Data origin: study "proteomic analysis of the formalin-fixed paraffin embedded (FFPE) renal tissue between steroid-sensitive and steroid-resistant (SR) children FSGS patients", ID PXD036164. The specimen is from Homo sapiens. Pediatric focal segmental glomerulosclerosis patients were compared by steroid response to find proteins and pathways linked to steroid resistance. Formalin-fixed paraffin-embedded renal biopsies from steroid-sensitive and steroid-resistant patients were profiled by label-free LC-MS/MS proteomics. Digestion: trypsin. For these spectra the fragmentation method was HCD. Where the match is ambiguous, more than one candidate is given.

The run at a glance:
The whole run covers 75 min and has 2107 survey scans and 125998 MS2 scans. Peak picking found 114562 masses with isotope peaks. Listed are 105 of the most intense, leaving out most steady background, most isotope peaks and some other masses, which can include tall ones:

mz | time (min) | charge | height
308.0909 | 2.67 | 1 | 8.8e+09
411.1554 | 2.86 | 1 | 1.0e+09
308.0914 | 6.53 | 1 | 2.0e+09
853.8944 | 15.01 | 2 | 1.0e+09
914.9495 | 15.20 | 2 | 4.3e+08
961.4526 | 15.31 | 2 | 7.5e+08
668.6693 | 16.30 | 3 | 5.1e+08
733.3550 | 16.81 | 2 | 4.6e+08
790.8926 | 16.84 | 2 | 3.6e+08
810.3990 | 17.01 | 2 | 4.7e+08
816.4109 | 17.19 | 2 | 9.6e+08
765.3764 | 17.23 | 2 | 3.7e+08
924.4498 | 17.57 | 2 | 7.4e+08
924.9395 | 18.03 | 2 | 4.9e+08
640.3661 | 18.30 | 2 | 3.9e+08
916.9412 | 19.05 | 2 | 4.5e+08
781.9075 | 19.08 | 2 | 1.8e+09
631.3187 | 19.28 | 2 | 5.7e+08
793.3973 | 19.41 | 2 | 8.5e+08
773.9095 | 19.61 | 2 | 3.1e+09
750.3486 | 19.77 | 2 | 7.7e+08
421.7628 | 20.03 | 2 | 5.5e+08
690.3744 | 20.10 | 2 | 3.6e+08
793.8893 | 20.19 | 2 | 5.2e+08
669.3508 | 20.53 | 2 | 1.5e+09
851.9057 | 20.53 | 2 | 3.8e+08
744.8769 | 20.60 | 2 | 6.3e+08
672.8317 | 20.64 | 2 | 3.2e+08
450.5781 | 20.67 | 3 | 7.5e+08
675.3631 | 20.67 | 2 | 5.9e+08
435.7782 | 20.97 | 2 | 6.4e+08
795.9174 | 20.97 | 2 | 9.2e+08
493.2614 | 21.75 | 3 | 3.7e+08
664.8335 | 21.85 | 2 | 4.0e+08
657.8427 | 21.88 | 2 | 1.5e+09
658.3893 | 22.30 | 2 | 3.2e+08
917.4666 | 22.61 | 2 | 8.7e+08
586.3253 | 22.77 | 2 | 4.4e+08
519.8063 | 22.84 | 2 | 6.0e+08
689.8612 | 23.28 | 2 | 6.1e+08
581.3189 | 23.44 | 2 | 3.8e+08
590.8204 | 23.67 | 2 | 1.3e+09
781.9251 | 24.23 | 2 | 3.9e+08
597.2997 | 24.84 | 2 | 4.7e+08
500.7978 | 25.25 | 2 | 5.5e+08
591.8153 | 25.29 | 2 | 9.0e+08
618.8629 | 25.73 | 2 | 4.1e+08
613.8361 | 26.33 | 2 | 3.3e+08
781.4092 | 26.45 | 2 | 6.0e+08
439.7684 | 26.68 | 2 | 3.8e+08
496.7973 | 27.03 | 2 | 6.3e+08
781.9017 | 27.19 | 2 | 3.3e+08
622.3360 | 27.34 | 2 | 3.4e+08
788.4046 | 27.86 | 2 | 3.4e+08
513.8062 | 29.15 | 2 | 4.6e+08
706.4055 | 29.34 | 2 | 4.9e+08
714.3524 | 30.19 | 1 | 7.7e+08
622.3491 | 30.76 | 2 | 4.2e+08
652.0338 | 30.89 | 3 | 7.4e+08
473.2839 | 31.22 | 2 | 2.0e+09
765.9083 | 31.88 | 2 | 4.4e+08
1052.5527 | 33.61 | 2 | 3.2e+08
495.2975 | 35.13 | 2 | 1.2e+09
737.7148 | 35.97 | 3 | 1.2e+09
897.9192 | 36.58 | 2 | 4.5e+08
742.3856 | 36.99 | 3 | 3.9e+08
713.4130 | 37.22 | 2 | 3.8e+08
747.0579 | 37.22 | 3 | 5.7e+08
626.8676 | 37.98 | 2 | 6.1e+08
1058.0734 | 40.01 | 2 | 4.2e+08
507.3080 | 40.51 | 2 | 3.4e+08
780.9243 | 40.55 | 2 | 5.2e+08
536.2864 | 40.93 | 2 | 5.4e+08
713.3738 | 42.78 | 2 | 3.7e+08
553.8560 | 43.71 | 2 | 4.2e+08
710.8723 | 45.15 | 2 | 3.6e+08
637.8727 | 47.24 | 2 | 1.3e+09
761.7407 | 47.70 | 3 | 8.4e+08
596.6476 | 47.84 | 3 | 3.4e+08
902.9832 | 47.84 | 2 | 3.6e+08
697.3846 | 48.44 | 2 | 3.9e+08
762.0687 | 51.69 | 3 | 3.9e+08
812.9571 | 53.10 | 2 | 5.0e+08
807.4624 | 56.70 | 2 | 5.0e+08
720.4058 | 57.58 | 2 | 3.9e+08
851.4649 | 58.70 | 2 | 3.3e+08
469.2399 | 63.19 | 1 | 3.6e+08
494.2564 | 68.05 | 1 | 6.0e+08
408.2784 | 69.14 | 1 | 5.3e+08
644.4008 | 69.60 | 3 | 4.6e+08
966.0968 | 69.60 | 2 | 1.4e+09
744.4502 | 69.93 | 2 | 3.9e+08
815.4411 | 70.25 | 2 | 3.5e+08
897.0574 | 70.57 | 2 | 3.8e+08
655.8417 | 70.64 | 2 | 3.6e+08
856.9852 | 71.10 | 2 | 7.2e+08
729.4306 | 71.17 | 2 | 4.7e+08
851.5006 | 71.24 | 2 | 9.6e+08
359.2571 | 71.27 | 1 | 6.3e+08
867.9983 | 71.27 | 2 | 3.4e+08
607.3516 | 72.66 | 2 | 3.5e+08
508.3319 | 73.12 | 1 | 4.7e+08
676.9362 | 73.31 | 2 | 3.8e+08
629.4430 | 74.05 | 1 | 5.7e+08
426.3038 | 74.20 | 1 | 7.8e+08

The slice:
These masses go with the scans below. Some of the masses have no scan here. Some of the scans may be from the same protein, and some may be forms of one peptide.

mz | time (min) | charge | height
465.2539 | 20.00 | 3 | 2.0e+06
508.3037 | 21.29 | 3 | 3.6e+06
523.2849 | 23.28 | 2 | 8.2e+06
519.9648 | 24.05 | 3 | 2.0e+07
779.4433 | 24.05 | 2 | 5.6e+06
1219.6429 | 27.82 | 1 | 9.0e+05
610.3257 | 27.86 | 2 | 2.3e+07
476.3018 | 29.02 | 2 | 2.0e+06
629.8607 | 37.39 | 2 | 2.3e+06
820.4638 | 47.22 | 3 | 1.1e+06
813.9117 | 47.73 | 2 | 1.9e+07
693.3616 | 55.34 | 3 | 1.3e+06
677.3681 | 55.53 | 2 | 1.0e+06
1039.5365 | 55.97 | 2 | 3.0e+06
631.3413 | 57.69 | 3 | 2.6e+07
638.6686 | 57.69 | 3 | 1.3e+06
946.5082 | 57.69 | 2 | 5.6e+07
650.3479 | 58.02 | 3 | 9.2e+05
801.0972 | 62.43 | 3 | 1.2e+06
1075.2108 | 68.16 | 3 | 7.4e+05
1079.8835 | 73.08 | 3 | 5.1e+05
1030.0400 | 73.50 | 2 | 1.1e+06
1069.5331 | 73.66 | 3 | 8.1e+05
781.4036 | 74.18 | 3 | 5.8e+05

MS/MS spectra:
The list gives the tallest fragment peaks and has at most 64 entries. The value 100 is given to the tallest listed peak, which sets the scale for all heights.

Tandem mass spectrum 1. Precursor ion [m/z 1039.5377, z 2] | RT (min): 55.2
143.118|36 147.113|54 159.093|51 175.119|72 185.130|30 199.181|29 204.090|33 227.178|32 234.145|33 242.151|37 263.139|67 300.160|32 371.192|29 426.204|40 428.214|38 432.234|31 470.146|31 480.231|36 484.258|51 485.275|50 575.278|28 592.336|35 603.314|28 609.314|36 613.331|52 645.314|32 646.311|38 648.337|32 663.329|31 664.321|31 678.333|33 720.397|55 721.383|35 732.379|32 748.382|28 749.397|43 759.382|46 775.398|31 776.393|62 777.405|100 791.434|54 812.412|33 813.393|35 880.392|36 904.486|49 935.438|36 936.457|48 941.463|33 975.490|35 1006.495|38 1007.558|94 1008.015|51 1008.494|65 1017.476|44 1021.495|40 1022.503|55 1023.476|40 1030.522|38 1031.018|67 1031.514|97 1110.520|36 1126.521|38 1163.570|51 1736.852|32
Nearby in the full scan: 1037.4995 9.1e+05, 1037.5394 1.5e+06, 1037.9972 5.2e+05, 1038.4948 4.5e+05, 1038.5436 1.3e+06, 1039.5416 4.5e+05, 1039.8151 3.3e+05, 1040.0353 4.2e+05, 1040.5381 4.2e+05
Labelled peaks: y(1) +K 147.113 | y(4) +MAM 480.231 | b(2) +LL 227.178 | b(5) +VEH 592.336 | b(6) +Q 720.397 | b(7) +A 791.434 | y(7)-H2O 775.398 | a(2) 199.181 | prec-H2O++ 1030.522 | prec-NH3++ 1031.018 | prec-NH3++ 13C 1031.514
Best match: LLVEHQAISFM[Oxidation]LAEMAMK (0.85); or another sequence or form (0.15)

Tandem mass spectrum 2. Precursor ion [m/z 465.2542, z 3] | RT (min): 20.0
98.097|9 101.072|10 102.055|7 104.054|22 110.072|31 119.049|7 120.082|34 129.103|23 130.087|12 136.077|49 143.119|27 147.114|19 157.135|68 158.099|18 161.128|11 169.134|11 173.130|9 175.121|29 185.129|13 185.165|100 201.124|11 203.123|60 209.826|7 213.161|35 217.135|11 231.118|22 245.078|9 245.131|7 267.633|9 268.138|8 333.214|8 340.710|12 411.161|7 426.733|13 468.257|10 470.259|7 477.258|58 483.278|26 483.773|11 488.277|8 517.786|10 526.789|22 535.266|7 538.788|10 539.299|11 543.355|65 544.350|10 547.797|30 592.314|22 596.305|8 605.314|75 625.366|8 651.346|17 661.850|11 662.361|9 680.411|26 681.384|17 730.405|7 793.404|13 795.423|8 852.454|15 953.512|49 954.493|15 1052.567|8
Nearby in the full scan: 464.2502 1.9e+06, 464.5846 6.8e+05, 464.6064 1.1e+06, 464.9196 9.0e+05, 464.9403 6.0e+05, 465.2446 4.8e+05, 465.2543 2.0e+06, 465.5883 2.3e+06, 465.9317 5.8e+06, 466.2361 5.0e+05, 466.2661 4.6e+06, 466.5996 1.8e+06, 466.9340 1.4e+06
Labelled peaks: y(1) +R 175.121 | y(4) +ALE 488.277 | y(5) +Y 651.346 | y(8)++ +ATK[Methyl] 483.278 | y(9)++ +E 547.797 | y(10)++ +D 605.314 | y(11)++ +L 661.850 | b(2) +AL 185.129 | y(9)-H2O++ 538.788 | y(10)-H2O++ 596.305 | a(2) 157.135 | imm(E) 102.055 | imm(Y) 136.077
Best match: ALDEATK[Methyl]YALER (0.85); or another sequence or form (0.15)

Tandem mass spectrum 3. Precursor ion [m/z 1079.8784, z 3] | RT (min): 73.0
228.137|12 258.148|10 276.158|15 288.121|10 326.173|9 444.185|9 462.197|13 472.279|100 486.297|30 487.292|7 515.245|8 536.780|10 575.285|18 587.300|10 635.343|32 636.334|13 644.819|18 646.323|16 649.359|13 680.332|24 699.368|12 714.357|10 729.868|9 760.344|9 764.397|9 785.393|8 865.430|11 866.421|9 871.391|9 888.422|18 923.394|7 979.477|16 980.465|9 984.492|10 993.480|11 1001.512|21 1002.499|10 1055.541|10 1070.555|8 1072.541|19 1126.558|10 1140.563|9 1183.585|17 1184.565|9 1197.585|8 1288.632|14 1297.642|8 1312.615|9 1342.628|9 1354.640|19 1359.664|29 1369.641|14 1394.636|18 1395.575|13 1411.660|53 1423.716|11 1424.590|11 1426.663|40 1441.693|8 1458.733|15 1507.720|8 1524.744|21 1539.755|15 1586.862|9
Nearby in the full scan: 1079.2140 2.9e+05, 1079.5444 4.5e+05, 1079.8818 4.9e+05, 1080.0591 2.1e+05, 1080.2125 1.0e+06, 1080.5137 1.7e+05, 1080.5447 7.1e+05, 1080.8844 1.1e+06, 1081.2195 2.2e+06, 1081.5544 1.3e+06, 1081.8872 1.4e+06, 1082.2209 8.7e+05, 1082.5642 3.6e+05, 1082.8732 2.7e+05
Labelled peaks: none made
Best match: no peptide assigned

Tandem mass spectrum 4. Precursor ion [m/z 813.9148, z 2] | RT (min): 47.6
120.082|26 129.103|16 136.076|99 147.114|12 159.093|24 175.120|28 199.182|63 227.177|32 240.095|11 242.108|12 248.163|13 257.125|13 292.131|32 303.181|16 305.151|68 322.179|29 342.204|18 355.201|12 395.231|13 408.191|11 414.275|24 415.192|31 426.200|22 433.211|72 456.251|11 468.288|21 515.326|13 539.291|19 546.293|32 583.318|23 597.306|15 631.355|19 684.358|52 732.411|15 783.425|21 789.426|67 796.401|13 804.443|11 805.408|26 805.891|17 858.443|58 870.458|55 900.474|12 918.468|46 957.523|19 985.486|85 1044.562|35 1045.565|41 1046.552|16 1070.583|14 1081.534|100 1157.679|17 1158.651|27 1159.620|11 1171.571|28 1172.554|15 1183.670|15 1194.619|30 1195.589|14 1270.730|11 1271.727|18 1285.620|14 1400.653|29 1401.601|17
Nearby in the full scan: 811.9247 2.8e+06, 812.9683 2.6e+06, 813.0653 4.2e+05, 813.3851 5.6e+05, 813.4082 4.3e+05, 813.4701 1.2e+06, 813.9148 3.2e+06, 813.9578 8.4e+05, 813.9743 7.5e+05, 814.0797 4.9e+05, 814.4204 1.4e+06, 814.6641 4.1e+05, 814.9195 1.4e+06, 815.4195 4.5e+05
Labelled peaks: y(1) +R 175.120 | y(2) +Q 303.181 | y(5) +SQI 631.355 | y(6) +T 732.411 | y(7) +G 789.426 | y(8) +E 918.468 | y(9) +Y 1081.534 | y(10) +I 1194.619 | b(2) +[Formyl]-IY 305.151 | b(3) +Q 433.211 | b(4) +I 546.293 | prec-NH3++ 805.408 | imm(Y) 136.076
Best match: [Formyl]-IYQIYEGTSQIQR (0.85); or another sequence or form (0.15)

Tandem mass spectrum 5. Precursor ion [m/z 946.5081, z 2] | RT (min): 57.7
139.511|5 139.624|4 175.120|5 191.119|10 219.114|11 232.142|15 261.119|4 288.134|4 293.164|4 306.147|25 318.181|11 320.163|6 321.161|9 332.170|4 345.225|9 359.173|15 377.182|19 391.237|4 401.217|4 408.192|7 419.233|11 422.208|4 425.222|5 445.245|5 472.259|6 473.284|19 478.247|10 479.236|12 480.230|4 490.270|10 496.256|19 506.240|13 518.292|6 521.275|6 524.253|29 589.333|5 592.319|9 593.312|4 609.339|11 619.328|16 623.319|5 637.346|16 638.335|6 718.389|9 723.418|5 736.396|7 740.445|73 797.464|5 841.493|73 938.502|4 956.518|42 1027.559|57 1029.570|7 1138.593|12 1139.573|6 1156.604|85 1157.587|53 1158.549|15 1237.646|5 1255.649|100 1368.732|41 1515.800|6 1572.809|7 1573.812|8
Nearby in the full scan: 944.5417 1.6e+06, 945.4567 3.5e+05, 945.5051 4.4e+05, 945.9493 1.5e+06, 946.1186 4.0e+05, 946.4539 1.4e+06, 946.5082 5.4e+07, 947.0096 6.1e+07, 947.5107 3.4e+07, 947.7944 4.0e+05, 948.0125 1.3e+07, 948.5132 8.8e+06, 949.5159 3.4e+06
Labelled peaks: y(1) +R 175.120 | y(2) +G 232.142 | y(3) +I 345.225 | y(4) +Q 473.284 | y(7) +PGI 740.445 | y(8) +T 841.493 | y(9) +D 956.518 | y(10) +A 1027.559 | y(11) +E 1156.604 | y(12) +V 1255.649 | y(13) +I 1368.732 | y(14) +F 1515.800 | b(2) +AF 219.114 | b(3) +T 320.163 | b(4) +G 377.182 | b(5) +F 524.253 | b(6) +I 637.346 | b(7) +V 736.396 | y(7)-NH3 723.418 | y(9)-H2O 938.502 | y(11)-H2O 1138.593 | y(11)-NH3 1139.573 | y(12)-H2O 1237.646 | b(4)-H2O 359.173 | b(5)-H2O 506.240 | b(6)-H2O 619.328 | b(7)-H2O 718.389 | a(2) 191.119 | a(5) 496.256 | a(6) 609.339 | internal-FTG-H2O 288.134 | internal-FTG 306.147 | internal-GFI 318.181 | internal-TGFI 419.233
Best match: AFTGFIVEADTPGIQIGR (0.99)

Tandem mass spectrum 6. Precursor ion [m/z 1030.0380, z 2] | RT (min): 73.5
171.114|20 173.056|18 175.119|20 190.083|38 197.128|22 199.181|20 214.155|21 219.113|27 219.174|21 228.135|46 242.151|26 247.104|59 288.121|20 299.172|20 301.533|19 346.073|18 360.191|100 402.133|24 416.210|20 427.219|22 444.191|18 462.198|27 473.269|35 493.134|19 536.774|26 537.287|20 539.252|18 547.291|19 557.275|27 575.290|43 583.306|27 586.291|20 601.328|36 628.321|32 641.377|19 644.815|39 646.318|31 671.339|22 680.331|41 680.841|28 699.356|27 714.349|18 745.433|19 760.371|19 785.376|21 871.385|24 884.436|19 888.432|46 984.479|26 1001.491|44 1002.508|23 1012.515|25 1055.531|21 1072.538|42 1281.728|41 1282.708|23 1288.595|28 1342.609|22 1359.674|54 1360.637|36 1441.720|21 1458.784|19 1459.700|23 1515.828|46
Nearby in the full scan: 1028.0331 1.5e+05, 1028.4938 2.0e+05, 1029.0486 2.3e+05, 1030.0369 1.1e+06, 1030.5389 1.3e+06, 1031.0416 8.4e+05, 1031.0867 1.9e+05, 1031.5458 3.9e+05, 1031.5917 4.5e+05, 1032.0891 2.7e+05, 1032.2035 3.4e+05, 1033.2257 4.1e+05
Labelled peaks: y(2) +GN 190.083 | y(3) +G 247.104 | y(4) +L 360.191 | y(5) +I 473.269 | y(6) +Q 601.328 | b(2) +AF 219.113 | b(5) +AGD 462.198 | b(6) +I 575.290 | b(7) +A 646.318 | b(8) +N 760.371 | b(9) +Q 888.432 | b(10) +L 1001.491 | b(11) +A 1072.538 | b(13) +TD 1288.595 | b(14) +A 1359.674 | y(2)-NH3 173.056 | b(5)-H2O 444.191 | b(6)-H2O 557.275 | b(7)-H2O 628.321 | b(9)-NH3 871.385 | b(10)-NH3 984.479 | b(11)-NH3 1055.531 | b(14)-NH3 1342.609 | b(15)-NH3 1441.720 | a(6) 547.291 | internal-AV 171.114 | internal-QL-CO 214.155 | internal-VQ 228.135 | internal-QL 242.151 | internal-ATD 288.121 | internal-IAN 299.172
Best match: AFAGDIANQLATDAVQILGGN (0.99)

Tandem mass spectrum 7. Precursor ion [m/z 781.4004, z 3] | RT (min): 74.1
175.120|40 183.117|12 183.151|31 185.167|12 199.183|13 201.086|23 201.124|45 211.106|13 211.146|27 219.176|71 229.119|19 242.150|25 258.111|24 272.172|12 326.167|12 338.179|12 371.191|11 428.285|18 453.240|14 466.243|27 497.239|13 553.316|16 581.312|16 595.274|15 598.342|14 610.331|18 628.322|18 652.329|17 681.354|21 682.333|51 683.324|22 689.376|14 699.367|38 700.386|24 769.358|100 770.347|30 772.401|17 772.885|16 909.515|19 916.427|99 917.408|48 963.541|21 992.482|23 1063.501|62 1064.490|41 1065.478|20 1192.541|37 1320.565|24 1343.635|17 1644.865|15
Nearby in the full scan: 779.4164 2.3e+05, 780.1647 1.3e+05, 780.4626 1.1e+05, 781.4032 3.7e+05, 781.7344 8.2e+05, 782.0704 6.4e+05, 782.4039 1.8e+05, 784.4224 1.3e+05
Labelled peaks: y(1) +R 175.120 | y(2) +Y 338.179 | y(3) +Q 466.243 | y(4) +E 595.274 | y(6) +SS 769.358 | y(7) +F 916.427 | y(8) +F 1063.501 | y(9) +E 1192.541 | y(10) +Q 1320.565 | b(2) +DL 229.119 | b(6) 628.322 | b(7) +A 699.367 | b(9) +PI 909.515 | b(2)-H2O 211.106 | b(5)-H2O 497.239 | b(6)-H2O 610.331 | b(7)-H2O 681.354 | b(7)-NH3 682.333 | a(2) 201.124 | internal-PI-CO 183.151 | internal-PI 211.146 | internal-QL 242.150 | internal-QE 258.111
Best match: DLGTQLAPIIQEFFSSEQYR (0.99)

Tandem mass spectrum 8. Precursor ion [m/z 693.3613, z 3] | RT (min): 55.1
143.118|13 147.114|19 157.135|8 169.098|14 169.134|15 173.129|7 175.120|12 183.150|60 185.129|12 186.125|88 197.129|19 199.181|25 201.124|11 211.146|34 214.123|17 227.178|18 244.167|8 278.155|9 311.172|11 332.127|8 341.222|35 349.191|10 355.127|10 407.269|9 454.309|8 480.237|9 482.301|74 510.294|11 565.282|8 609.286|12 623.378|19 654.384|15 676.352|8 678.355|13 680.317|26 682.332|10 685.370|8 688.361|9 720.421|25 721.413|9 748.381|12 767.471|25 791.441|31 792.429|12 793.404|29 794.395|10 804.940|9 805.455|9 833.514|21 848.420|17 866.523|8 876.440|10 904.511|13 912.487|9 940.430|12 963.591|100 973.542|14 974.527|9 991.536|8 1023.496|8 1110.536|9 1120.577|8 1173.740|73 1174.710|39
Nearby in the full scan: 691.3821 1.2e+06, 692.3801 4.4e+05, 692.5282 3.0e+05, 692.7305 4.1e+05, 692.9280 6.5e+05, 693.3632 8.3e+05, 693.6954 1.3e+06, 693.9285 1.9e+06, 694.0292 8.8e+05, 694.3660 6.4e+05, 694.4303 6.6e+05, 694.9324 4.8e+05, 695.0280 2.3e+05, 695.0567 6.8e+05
Same neutral mass as scan 1, at another charge and at about the same time. Recurring here: that scan's b(2), b(7), y(1) and y(4).
Labelled peaks: y(1) +K 147.114 | y(2) +M 278.155 | y(3) +A 349.191 | y(4) +M 480.237 | y(5) +E 609.286 | y(6) +A 680.317 | y(7) +L 793.404 | y(8) +M[Oxidation] 940.430 | b(2) +LL 227.178 | b(6) 720.421 | b(7) +A 791.441 | b(8) +I 904.511 | y(8)-CH4SO 876.440 | y(10)-CH4SO 1110.536 | b(9)-H2O 973.542 | b(9)-NH3 974.527 | a(2) 199.181
Best match: LLVEHQAISFM[Oxidation]LAEMAMK (0.99)
Probable co-eluting peptide: NVPLPVIAELPPK, 2+, precursor 693.93. Ions: y(2) 244.167 | b(3) 311.172 | y(3) 341.222 | y(4) 454.309 | y(6) 654.384 | y(7) 767.471 | y(9) 963.591 | y(11) 1173.740

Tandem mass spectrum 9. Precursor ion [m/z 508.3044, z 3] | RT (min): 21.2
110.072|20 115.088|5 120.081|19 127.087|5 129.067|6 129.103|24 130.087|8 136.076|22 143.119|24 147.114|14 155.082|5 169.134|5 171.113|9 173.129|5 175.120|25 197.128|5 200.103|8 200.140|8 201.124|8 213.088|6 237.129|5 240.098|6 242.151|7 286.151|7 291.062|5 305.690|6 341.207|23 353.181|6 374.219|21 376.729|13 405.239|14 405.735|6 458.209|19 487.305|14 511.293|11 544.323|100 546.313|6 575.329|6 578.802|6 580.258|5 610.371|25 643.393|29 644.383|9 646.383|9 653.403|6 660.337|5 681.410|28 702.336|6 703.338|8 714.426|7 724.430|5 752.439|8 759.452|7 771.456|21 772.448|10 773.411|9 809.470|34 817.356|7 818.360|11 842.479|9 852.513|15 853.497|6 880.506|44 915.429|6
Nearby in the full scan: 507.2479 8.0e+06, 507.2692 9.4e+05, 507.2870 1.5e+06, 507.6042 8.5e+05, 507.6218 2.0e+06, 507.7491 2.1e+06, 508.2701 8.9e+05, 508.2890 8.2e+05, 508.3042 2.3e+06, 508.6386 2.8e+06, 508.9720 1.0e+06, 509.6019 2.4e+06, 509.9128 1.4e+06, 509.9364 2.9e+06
Labelled peaks: y(1) +R 175.120 | y(3) +AQ 374.219 | y(4) +L 487.305 | y(5) +G 544.323 | y(6) +V 643.393 | y(7) +A 714.426 | y(8) +G 771.456 | y(9) +A 842.479 | b(4) 511.293 | b(5) +V 610.371 | b(5)++ 305.690 | b(6) +A 681.410 | b(6)++ 341.207 | b(7) +A 752.439 | b(7)++ 376.729 | b(8) +G 809.470 | b(8)++ 405.239 | b(9) +A 880.506 | y(2)-NH3 286.151 | a(9) 852.513 | internal-AG 129.067 | internal-VA-CO 143.119 | internal-PV-CO 169.134 | internal-VA 171.113 | internal-PV 197.128 | internal-AQ 200.103 | internal-VAA 242.151
Best match: [Carbamidomethyl]-TRPVVAAGAVGLAQR (0.60); or another sequence or form (0.40)

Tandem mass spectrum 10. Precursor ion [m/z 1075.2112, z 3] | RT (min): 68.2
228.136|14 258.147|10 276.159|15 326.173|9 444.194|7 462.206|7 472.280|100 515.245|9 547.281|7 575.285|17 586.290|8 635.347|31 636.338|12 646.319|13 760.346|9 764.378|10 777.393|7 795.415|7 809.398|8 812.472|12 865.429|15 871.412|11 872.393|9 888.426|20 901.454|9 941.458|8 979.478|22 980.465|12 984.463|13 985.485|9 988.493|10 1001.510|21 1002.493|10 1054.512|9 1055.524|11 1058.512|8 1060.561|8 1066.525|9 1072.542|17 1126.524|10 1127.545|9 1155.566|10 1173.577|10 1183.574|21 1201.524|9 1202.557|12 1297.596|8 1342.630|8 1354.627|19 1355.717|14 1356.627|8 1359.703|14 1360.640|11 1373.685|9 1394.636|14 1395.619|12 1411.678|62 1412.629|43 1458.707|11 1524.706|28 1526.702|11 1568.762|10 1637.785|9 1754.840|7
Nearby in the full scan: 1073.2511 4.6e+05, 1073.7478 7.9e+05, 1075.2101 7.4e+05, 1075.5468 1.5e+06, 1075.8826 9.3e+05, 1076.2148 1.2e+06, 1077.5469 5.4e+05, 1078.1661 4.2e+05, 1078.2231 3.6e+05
Against scan 6, the neutral mass is about 1164.55 Da heavier. Shared peaks include scan 6's b(5), b(6), b(7), b(9), b(10) and b(11). Moved by the same mass: scan 6's y(2) to 1354.627 (y(12) here), y(5) to 1637.785 (y(15) here).
Labelled peaks: y(2) +EK 276.159 | y(4) +PV 472.280 | y(5) +Y 635.347 | y(6) +E 764.378 | y(7) +T 865.429 | y(8) +N 979.478 | y(9) +F 1126.524 | y(10) +G 1183.574 | y(11) +N 1297.596 | y(12) +G 1354.627 | y(14) +LG 1524.706 | y(15) +I 1637.785 | y(29)+++ 1002.493 | b(5) 462.206 | b(6) +I 575.285 | b(7) +A 646.319 | b(9) +NQ 888.426 | b(10) +L 1001.510 | b(11) +A 1072.542 | b(12) +T 1173.577 | b(15) +DAV 1458.707 | y(2)-H2O 258.147 | y(13)-NH3 1394.636 | b(5)-H2O 444.194 | b(10)-NH3 984.463 | b(11)-H2O 1054.512 | b(11)-NH3 1055.524 | b(12)-H2O 1155.566 | b(14)-NH3 1342.630 | b(16)-H2O 1568.762 | internal-VQ 228.136 | internal-PVE 326.173
Best match: AFAGDIANQLATDAVQILGGNGFNTEYPVEK (0.99)

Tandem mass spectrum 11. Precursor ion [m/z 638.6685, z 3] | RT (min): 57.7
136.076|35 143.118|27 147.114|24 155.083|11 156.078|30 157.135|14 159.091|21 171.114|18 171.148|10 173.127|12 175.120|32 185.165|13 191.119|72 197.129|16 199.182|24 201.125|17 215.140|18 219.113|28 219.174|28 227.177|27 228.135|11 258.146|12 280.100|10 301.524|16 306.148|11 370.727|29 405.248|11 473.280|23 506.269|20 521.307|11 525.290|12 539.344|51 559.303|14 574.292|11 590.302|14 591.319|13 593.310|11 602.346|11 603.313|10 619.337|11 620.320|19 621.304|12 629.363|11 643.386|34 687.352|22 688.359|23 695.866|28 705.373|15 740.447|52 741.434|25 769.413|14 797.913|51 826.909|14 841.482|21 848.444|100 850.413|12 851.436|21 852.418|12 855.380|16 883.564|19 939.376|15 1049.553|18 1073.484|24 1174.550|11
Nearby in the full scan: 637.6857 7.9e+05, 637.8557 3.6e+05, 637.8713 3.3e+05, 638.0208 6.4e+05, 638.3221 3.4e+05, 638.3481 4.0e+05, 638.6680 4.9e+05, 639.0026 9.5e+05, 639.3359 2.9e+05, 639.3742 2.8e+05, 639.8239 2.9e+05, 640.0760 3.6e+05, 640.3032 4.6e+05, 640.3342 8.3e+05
Against scan 5, the neutral mass is about 21.98 Da heavier. The peaks in common include scan 5's b(2), y(1), y(4), y(7) and y(8). Moved by the same mass: that scan's y(10) to 1049.553.
Labelled peaks: y(1) +R 175.120 | y(4) +QIG 473.280 | y(6) +GI 643.386 | y(7) +P 740.447 | y(7)++ 370.727 | y(8) +T 841.482 | y(10) +AD[Cation:Na] 1049.553 | y(13)++ +IVE 695.866 | y(14)++ +F 769.413 | y(15)++ +G 797.913 | y(16)++ +T 848.444 | b(2) +AF 219.113 | b(10) 1073.484 | b(11) +T 1174.550 | y(13)-NH3++ 687.352 | a(2) 191.119 | internal-GI-CO 143.118 | internal-PG 155.083 | internal-GI 171.114 | internal-FTG 306.148
Best match: AFTGFIVEADTPGIQIGR plus a sodium ion in place of a proton (+21.982 Da), site not determined (0.90)

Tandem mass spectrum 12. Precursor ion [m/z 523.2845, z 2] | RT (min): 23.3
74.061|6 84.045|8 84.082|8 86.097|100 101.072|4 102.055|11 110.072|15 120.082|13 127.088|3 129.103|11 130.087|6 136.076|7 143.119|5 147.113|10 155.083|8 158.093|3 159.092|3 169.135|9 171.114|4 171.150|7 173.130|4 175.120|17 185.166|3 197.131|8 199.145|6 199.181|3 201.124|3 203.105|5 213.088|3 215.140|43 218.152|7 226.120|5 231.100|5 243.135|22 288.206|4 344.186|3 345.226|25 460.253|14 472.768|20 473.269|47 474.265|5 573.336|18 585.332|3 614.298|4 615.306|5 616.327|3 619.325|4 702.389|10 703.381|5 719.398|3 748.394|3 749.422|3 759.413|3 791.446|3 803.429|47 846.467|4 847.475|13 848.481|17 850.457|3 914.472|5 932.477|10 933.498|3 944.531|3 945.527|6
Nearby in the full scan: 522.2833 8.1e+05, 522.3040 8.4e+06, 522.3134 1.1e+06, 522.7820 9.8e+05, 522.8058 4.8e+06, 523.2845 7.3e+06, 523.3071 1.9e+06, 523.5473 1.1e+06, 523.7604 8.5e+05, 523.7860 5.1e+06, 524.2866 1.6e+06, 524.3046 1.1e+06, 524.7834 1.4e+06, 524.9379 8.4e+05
Labelled peaks: y(1) +R 175.120 | y(2) +L 288.206 | y(3) +G 345.226 | y(4) +D 460.253 | y(5) +L 573.336 | y(6) +E 702.389 | y(7) +T 803.429 | y(8) +E 932.477 | b(2) +LE 243.135 | b(3) +T 344.186 | y(1)-NH3 158.093 | y(8)-H2O 914.472 | a(2) 215.140 | internal-GL-CO 143.119 | internal-GL 171.114 | internal-ET-CO 203.105 | internal-ET-H2O 213.088 | internal-ET 231.100 | imm(T) 74.061 | imm(E-H2O) 84.045 | imm(L/I) 86.097 | imm(E) 102.055
Best match: LETELDGLR (0.99)

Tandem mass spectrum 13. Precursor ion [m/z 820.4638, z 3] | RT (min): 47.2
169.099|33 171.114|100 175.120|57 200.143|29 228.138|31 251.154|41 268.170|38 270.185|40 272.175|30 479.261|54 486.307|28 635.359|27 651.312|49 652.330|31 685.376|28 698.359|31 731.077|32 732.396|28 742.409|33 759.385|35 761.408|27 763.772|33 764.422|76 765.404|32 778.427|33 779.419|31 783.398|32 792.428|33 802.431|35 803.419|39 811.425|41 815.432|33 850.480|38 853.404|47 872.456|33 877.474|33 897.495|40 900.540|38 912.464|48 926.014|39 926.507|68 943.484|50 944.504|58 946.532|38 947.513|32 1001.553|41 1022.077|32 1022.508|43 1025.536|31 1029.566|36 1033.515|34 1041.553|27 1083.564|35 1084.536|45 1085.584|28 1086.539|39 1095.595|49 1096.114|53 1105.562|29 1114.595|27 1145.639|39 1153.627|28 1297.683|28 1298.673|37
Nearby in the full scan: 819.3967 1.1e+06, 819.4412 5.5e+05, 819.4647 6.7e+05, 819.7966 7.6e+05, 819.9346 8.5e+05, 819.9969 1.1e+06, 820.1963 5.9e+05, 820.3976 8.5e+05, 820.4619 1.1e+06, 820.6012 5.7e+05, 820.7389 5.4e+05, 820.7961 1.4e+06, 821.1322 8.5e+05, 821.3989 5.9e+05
Labelled peaks: y(5) 479.261 | y(7) +GD 651.312 | y(9) +LI 877.474 | y(16)++ 850.480 | y(19)++ +EDV 1022.077 | y(20)++ +F 1095.595 | b(2) +GI 171.114 | b(3) +V 270.185 | b(9) 1001.553 | b(12)++ +PK[Methyl]E 685.376 | b(13)++ +N 742.409
Best match: GIVFEDVK[Methyl]VPK[Methyl]ENVLIGDGAGFK (0.20); or GIVFEDVK[Methyl]VPKE[Methyl]NVLIGDGAGFK (0.05); or another sequence or form (0.75)

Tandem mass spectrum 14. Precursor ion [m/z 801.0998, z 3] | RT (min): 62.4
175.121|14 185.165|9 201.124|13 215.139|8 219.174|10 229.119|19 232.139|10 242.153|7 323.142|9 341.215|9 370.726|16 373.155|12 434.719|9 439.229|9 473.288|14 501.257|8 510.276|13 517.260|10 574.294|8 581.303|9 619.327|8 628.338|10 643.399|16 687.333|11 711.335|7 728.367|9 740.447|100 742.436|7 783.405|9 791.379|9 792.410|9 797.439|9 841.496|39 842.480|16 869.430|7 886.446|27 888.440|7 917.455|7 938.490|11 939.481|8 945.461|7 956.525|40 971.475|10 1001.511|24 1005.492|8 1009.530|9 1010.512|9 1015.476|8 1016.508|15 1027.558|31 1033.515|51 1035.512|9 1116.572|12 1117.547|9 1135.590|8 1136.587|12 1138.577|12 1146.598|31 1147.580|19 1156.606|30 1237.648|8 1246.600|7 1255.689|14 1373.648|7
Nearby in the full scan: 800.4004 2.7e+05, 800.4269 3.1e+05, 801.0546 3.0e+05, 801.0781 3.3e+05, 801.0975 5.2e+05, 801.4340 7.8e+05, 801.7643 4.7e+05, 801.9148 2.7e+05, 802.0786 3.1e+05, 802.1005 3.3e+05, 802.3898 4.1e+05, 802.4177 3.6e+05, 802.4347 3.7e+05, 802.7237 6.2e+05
Compared with scan 5, this peptide measures about 509.28 Da heavier. Recurring here: that scan's y(1), y(2), y(4), y(7), y(8), y(9), y(10) and y(11). Moved by the same mass: scan 5's b(4) to 886.446 (b(9) here), b(5) to 1033.515 (b(10) here), b(6) to 1146.598 (b(11) here).
Labelled peaks: y(1) +R 175.121 | y(2) +G 232.139 | y(4) +QI 473.288 | y(6) +GI 643.399 | y(7) +P 740.447 | y(7)++ 370.726 | y(8) +T 841.496 | y(9) +D 956.525 | y(10) +A 1027.558 | y(11) +E 1156.606 | y(12) +V 1255.689 | y(12)++ 628.338 | b(5) 510.276 | b(6) +A 581.303 | b(7) +F 728.367 | b(9) +TG 886.446 | b(10) +F 1033.515 | b(10)++ 517.260 | b(11) +I 1146.598 | y(9)-H2O 938.490 | y(9)-NH3 939.481 | y(10)-H2O 1009.530 | y(10)-NH3 1010.512 | y(11)-H2O 1138.577 | y(12)-H2O 1237.648 | y(12)-H2O++ 619.327 | b(7)-NH3 711.335 | b(9)-NH3 869.430 | b(9)-H2O++ 434.719 | b(10)-NH3 1016.508 | internal-VE-CO 201.124 | internal-VE 229.119 | internal-IQ 242.153
Best match: [Formyl]-APANKAFTGFIVEADTPGIQIGR (0.70); or APANK[Formyl]AFTGFIVEADTPGIQIGR (0.10); or another sequence or form (0.20)

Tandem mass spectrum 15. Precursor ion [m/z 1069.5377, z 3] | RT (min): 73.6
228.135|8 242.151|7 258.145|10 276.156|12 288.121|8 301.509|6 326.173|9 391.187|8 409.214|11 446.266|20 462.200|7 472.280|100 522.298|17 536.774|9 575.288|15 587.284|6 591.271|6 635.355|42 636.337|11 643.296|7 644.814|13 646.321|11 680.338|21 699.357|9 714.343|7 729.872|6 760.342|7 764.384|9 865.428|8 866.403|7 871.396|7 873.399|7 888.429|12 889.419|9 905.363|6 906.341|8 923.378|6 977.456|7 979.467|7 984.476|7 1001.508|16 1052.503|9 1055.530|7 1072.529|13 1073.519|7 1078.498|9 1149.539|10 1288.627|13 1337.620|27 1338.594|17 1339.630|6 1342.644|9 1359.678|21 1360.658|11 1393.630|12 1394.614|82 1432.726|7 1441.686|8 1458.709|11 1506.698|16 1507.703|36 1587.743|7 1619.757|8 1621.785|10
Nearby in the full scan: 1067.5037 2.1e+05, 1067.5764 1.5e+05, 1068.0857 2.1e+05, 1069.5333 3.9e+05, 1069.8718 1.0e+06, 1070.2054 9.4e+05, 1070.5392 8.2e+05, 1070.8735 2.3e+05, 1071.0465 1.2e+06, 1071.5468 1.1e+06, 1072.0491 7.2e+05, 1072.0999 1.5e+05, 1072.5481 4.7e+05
Relative to scan 10, this peptide measures about 17.02 Da lighter. Recurring here: that scan's b(10), b(11), b(15), y(2), y(4), y(6), y(7) and y(8). Shifted by that mass: scan 10's y(12) to 1337.620, y(14) to 1507.703.
Labelled peaks: y(2) +EK 276.156 | y(4) +PV 472.280 | y(6) +EY 764.384 | y(7) +T 865.428 | y(8) +N 979.467 | y(12) 1337.620 | y(13) +G 1394.614 | y(14) +L 1507.703 | b(5) 462.200 | b(6) +I 575.288 | b(7) +A 646.321 | b(9) +NQ 888.429 | b(10) +L 1001.508 | b(11) +A 1072.529 | b(13) +TD 1288.627 | b(14) +A 1359.678 | b(15) +V 1458.709 | y(2)-H2O 258.145 | y(16)-NH3++ 866.403 | b(9)-NH3 871.396 | b(10)-NH3 984.476 | b(11)-NH3 1055.530 | b(14)-NH3 1342.644 | b(15)-NH3 1441.686 | internal-VQ 228.135 | internal-QL 242.151 | internal-ATD 288.121 | internal-PVE 326.173
Best match: AFAGDIANQLATDAVQILGGN[Ammonia-loss]GFNTEYPVEK (0.65); or AFAGDIANQLATDAVQILGGNGFN[Ammonia-loss]TEYPVEK (0.05); or another sequence or form (0.30)

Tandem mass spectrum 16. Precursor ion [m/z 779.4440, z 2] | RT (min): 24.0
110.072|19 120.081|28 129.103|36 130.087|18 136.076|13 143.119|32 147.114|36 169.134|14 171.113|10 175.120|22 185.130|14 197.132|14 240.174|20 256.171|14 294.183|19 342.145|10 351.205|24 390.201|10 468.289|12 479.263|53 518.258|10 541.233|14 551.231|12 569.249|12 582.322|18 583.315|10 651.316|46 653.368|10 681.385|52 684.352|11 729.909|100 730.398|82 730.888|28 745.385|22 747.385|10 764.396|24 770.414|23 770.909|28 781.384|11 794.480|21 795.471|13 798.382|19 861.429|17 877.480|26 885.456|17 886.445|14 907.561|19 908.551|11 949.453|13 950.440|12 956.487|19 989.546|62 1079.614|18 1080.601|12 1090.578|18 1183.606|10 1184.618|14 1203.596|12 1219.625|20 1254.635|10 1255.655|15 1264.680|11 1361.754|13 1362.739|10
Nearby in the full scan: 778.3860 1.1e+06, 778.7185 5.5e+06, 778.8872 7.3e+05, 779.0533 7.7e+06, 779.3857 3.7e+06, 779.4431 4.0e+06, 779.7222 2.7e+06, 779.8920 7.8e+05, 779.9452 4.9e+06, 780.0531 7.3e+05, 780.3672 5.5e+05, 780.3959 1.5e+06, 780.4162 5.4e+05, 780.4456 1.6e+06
Labelled peaks: y(1) +K 147.114 | y(2) +F 294.183 | y(3) +G 351.205 | y(5) +GA 479.263 | y(7) +GD 651.316 | y(8) +I 764.396 | y(9) +L 877.480 | y(11) +NV 1090.578 | y(12) +E 1219.625 | y(13) +K[Methyl] 1361.754 | y(14)++ +P 729.909 | b(2) +VP 197.132 | b(4) +K[Methyl]E 468.289 | b(5) +N 582.322 | b(6) +V 681.385 | b(7) +L 794.480 | b(8) +I 907.561 | b(10) +GD 1079.614 | b(13) +GAG 1264.680 | y(1)-H2O 129.103 | y(1)-NH3 130.087 | a(2) 169.134 | prec-NH3++ 770.909 | internal-IG-CO 143.119 | internal-IG 171.113 | internal-PK[Methyl] 240.174 | imm(F) 120.081
Best match: VPK[Methyl]ENVLIGDGAGFK (0.90)

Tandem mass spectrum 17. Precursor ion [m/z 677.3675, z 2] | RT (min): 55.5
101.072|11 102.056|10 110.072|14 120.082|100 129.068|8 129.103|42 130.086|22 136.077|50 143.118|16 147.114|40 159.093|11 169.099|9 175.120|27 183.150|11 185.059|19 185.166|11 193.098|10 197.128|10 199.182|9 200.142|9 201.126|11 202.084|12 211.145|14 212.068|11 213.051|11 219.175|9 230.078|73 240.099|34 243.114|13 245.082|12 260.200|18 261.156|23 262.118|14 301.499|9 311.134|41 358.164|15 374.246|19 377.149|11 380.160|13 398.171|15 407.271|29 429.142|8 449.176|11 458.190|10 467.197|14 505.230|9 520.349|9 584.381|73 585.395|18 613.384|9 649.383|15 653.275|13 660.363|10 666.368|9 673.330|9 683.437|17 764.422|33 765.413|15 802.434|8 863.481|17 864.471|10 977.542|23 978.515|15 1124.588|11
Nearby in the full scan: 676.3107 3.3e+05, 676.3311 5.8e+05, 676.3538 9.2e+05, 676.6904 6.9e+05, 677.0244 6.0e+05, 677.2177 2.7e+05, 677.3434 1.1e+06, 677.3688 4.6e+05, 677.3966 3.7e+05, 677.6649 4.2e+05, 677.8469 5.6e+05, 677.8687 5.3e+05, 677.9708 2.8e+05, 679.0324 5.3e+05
Labelled peaks: y(1) +K 147.114 | y(2) +N 261.156 | y(3) +L 374.246 | y(5) +PL 584.381 | y(6) +V 683.437 | b(2) +[Gln->pyro-Glu]-QQ 240.099 | b(3) +A 311.134 | b(4) +S 398.171 | y(1)-H2O 129.103 | y(1)-NH3 130.086 | b(4)-H2O 380.160 | b(5)-H2O 467.197 | b(6)-H2O 653.275 | imm(Q) 101.072 | imm(W) 159.093
Best match: [Gln->pyro-Glu]-QQASSWVPLLNK (0.99)

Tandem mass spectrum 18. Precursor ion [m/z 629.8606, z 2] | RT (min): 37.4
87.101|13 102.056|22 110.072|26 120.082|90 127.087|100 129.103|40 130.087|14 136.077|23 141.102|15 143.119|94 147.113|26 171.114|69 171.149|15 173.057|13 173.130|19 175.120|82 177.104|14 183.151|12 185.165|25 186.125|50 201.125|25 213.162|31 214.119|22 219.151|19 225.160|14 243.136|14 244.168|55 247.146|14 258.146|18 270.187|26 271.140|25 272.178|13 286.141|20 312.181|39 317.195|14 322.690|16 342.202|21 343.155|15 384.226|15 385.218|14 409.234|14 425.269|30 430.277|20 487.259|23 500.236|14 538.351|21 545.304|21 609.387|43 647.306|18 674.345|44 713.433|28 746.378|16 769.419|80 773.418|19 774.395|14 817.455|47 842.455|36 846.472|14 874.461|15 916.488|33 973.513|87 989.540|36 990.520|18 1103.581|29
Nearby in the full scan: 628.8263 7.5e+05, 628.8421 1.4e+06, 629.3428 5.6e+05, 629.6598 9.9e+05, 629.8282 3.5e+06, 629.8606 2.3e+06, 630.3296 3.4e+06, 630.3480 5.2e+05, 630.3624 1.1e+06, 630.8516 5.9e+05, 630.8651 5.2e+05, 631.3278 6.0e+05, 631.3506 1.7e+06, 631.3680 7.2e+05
Labelled peaks: y(1) +K 147.113 | y(2) +P 244.168 | y(6) 713.433 | y(7) +E 842.455 | y(8) +F 989.540 | b(2) +GI 171.114 | b(3) +V 270.187 | b(8) 916.488 | y(1)-H2O 129.103 | y(1)-NH3 130.087 | a(2) 143.119 | internal-EDVK[Formyl] 500.236 | imm(E) 102.056 | imm(F) 120.082
Best match: GIVFEDVK[Formyl]VPK (0.90)

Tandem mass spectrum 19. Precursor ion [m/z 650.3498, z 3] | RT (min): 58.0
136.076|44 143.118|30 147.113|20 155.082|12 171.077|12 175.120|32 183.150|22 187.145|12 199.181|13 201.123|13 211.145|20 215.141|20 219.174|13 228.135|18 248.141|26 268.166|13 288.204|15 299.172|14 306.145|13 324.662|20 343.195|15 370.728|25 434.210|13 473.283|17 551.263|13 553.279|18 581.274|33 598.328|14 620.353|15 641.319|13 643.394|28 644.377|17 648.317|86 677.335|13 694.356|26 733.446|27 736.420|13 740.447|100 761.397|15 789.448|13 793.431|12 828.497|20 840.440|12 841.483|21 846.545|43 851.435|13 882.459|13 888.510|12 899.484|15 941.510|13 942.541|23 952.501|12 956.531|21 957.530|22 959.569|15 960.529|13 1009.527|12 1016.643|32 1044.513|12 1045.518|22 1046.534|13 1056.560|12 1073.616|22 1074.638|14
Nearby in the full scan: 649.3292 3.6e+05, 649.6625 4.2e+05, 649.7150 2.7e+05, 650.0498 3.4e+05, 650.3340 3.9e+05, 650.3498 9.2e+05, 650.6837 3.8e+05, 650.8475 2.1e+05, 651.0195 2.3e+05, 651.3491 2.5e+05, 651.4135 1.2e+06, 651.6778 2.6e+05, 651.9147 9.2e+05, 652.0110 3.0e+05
Against scan 5, the neutral mass is about 57.03 Da heavier. Shared peaks include that scan's y(1), y(4), y(7), y(8) and y(9). Shifted by that mass: that scan's b(4) to 434.210, b(5) to 581.274, b(6) to 694.356, b(7) to 793.431.
Labelled peaks: y(1) +R 175.120 | y(4) +QIG 473.283 | y(6) +GI 643.394 | y(7) +P 740.447 | y(7)++ 370.728 | y(8) +T 841.483 | y(9) +D 956.531 | b(4) 434.210 | b(5) +F 581.274 | b(6) +I 694.356 | b(7) +V 793.431 | y(10)-H2O 1009.527 | a(2) 248.141 | a(5) 553.279 | internal-PGI 268.166 | internal-GIQ 299.172 | internal-FTG 306.145 | y(9) 13C 957.530
Best match: [Carbamidomethyl]-AFTGFIVEADTPGIQIGR (0.70); or another sequence or form (0.30)

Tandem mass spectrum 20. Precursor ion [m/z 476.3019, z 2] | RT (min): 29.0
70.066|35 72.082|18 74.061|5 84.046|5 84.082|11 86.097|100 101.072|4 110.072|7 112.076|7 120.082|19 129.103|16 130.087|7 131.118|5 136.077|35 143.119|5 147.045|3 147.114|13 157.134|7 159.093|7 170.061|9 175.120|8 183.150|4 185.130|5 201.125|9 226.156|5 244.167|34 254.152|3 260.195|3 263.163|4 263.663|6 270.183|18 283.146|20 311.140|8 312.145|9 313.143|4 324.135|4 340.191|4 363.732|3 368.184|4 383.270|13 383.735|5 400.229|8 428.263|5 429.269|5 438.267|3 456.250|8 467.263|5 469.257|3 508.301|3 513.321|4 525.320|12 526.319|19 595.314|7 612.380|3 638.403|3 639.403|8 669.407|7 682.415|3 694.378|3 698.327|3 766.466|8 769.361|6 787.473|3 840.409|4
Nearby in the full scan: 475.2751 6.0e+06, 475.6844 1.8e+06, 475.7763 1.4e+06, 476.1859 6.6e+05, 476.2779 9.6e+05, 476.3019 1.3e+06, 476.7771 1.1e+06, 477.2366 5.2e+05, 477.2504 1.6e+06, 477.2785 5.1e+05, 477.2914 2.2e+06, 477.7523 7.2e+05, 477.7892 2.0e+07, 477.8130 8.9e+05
Labelled peaks: y(1) +K 147.114 | y(2) +P 244.167 | y(4) +PD 456.250 | y(6) +LI 682.415 | b(2) +LK[Formyl] 270.183 | b(3) +L 383.270 | y(1)-H2O 129.103 | y(1)-NH3 130.087 | y(2)-H2O 226.156 | b(7)-H2O 787.473 | imm(P) 70.066 | imm(K-NH3) 84.082 | imm(L/I) 86.097
Best match: LK[Formyl]LIPDPK (0.50); or [Formyl]-LKLIPDPK (0.40)

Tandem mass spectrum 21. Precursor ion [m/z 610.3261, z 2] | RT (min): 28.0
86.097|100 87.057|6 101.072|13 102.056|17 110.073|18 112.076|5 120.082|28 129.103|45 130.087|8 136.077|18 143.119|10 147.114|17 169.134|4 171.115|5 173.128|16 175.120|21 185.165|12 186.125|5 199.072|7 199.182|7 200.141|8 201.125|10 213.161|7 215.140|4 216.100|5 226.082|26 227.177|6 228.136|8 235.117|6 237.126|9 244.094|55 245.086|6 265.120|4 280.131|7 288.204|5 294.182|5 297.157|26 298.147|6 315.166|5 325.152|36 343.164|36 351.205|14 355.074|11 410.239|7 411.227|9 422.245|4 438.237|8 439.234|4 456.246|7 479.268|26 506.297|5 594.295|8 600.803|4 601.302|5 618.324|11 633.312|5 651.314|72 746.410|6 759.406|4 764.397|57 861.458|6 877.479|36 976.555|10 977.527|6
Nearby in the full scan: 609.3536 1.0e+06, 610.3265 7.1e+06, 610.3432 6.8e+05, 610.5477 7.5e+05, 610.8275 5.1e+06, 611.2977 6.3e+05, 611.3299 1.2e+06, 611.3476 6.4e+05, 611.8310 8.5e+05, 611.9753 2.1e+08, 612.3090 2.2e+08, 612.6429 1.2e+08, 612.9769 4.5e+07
Relative to scan 16, the neutral mass is about 338.24 Da lighter. The peaks in common include scan 16's y(1), y(2), y(3), y(5), y(7), y(8) and y(9). Shifted by that mass: that scan's b(5) to 244.094 (b(2) here), b(7) to 456.246 (b(4) here).
Labelled peaks: y(1) +K 147.114 | y(2) +F 294.182 | y(3) +G 351.205 | y(4) +A 422.245 | y(5) +G 479.268 | y(6) +D 594.295 | y(7) +G 651.314 | y(8) +I 764.397 | y(9) +L 877.479 | y(10) +V 976.555 | b(2) +EN 244.094 | b(3) +V 343.164 | b(4) +L 456.246 | y(1)-H2O 129.103 | y(1)-NH3 130.087 | y(7)-H2O 633.312 | b(2)-H2O 226.082 | b(3)-H2O 325.152 | b(4)-H2O 438.237 | a(1) 102.056 | a(2) 216.100 | a(3) 315.166 | internal-IG-CO 143.119 | internal-IG 171.115 | internal-VL-CO 185.165 | internal-LI-CO 199.182 | internal-VL 213.161 | internal-LI 227.177 | imm(L/I) 86.097 | imm(N) 87.057 | imm(F) 120.082
Best match: ENVLIGDGAGFK (0.99)

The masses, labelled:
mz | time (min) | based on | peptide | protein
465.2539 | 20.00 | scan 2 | ALDEATK[Methyl]YALER | ACADM
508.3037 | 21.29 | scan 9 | [Carbamidomethyl]-TRPVVAAGAVGLAQR (uncertain) | ACADM, if the peptide is right
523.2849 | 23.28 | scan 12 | LETELDGLR | HAAO
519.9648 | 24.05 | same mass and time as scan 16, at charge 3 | VPK[Methyl]ENVLIGDGAGFK | ACADM
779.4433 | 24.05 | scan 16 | VPK[Methyl]ENVLIGDGAGFK | ACADM
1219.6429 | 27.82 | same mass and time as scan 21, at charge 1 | ENVLIGDGAGFK | ACADM
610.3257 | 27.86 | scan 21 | ENVLIGDGAGFK | ACADM
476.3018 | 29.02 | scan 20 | LK[Formyl]LIPDPK (site uncertain) | PRKCA (or a close relative)
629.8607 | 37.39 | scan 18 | GIVFEDVK[Formyl]VPK | ACADM
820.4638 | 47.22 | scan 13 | GIVFEDVK[Methyl]VPK[Methyl]ENVLIGDGAGFK (only a guess) | ACADM, if the peptide is right
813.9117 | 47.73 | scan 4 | [Formyl]-IYQIYEGTSQIQR | ACADM
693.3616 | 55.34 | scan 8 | LLVEHQAISFM[Oxidation]LAEMAMK | ACADM
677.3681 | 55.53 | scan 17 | [Gln->pyro-Glu]-QQASSWVPLLNK | SFRP1
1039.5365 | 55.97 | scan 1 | LLVEHQAISFM[Oxidation]LAEMAMK | ACADM
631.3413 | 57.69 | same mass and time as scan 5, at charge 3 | AFTGFIVEADTPGIQIGR | ACADM
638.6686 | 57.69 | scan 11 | AFTGFIVEADTPGIQIGR with a sodium ion in place of a proton (+21.982 Da); the site is not settled | ACADM
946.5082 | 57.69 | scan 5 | AFTGFIVEADTPGIQIGR | ACADM
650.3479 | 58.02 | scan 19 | [Carbamidomethyl]-AFTGFIVEADTPGIQIGR (uncertain) | ACADM, if the peptide is right
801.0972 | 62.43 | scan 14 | [Formyl]-APANKAFTGFIVEADTPGIQIGR (site uncertain) | ACADM
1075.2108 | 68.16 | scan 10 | AFAGDIANQLATDAVQILGGNGFNTEYPVEK | ACADM
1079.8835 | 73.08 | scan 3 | unknown | -
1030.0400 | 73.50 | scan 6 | AFAGDIANQLATDAVQILGGN | ACADM
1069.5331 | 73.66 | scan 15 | AFAGDIANQLATDAVQILGGN[Ammonia-loss]GFNTEYPVEK (uncertain) | ACADM, if the peptide is right
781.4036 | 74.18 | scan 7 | DLGTQLAPIIQEFFSSEQYR | HAAO

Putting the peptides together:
- Scans 1, 2, 4, 5, 6, 8, 10, 11, 14, 16, 18 and 21: 10 peptides of Medium-chain specific acyl-CoA dehydrogenase, mitochondrial (ACADM, P11310). These scans cover residues 213-235, 249-271, 295-306, 312-329, 359-389 and 396-408 of its 421 residues. Scans 9, 13, 15 and 19 may belong here too.
- Scans 7 and 12: 2 peptides of 3-hydroxyanthranilate 3,4-dioxygenase (HAAO, P46952). These scans cover residues 109-117 and 136-155 of its 286 residues.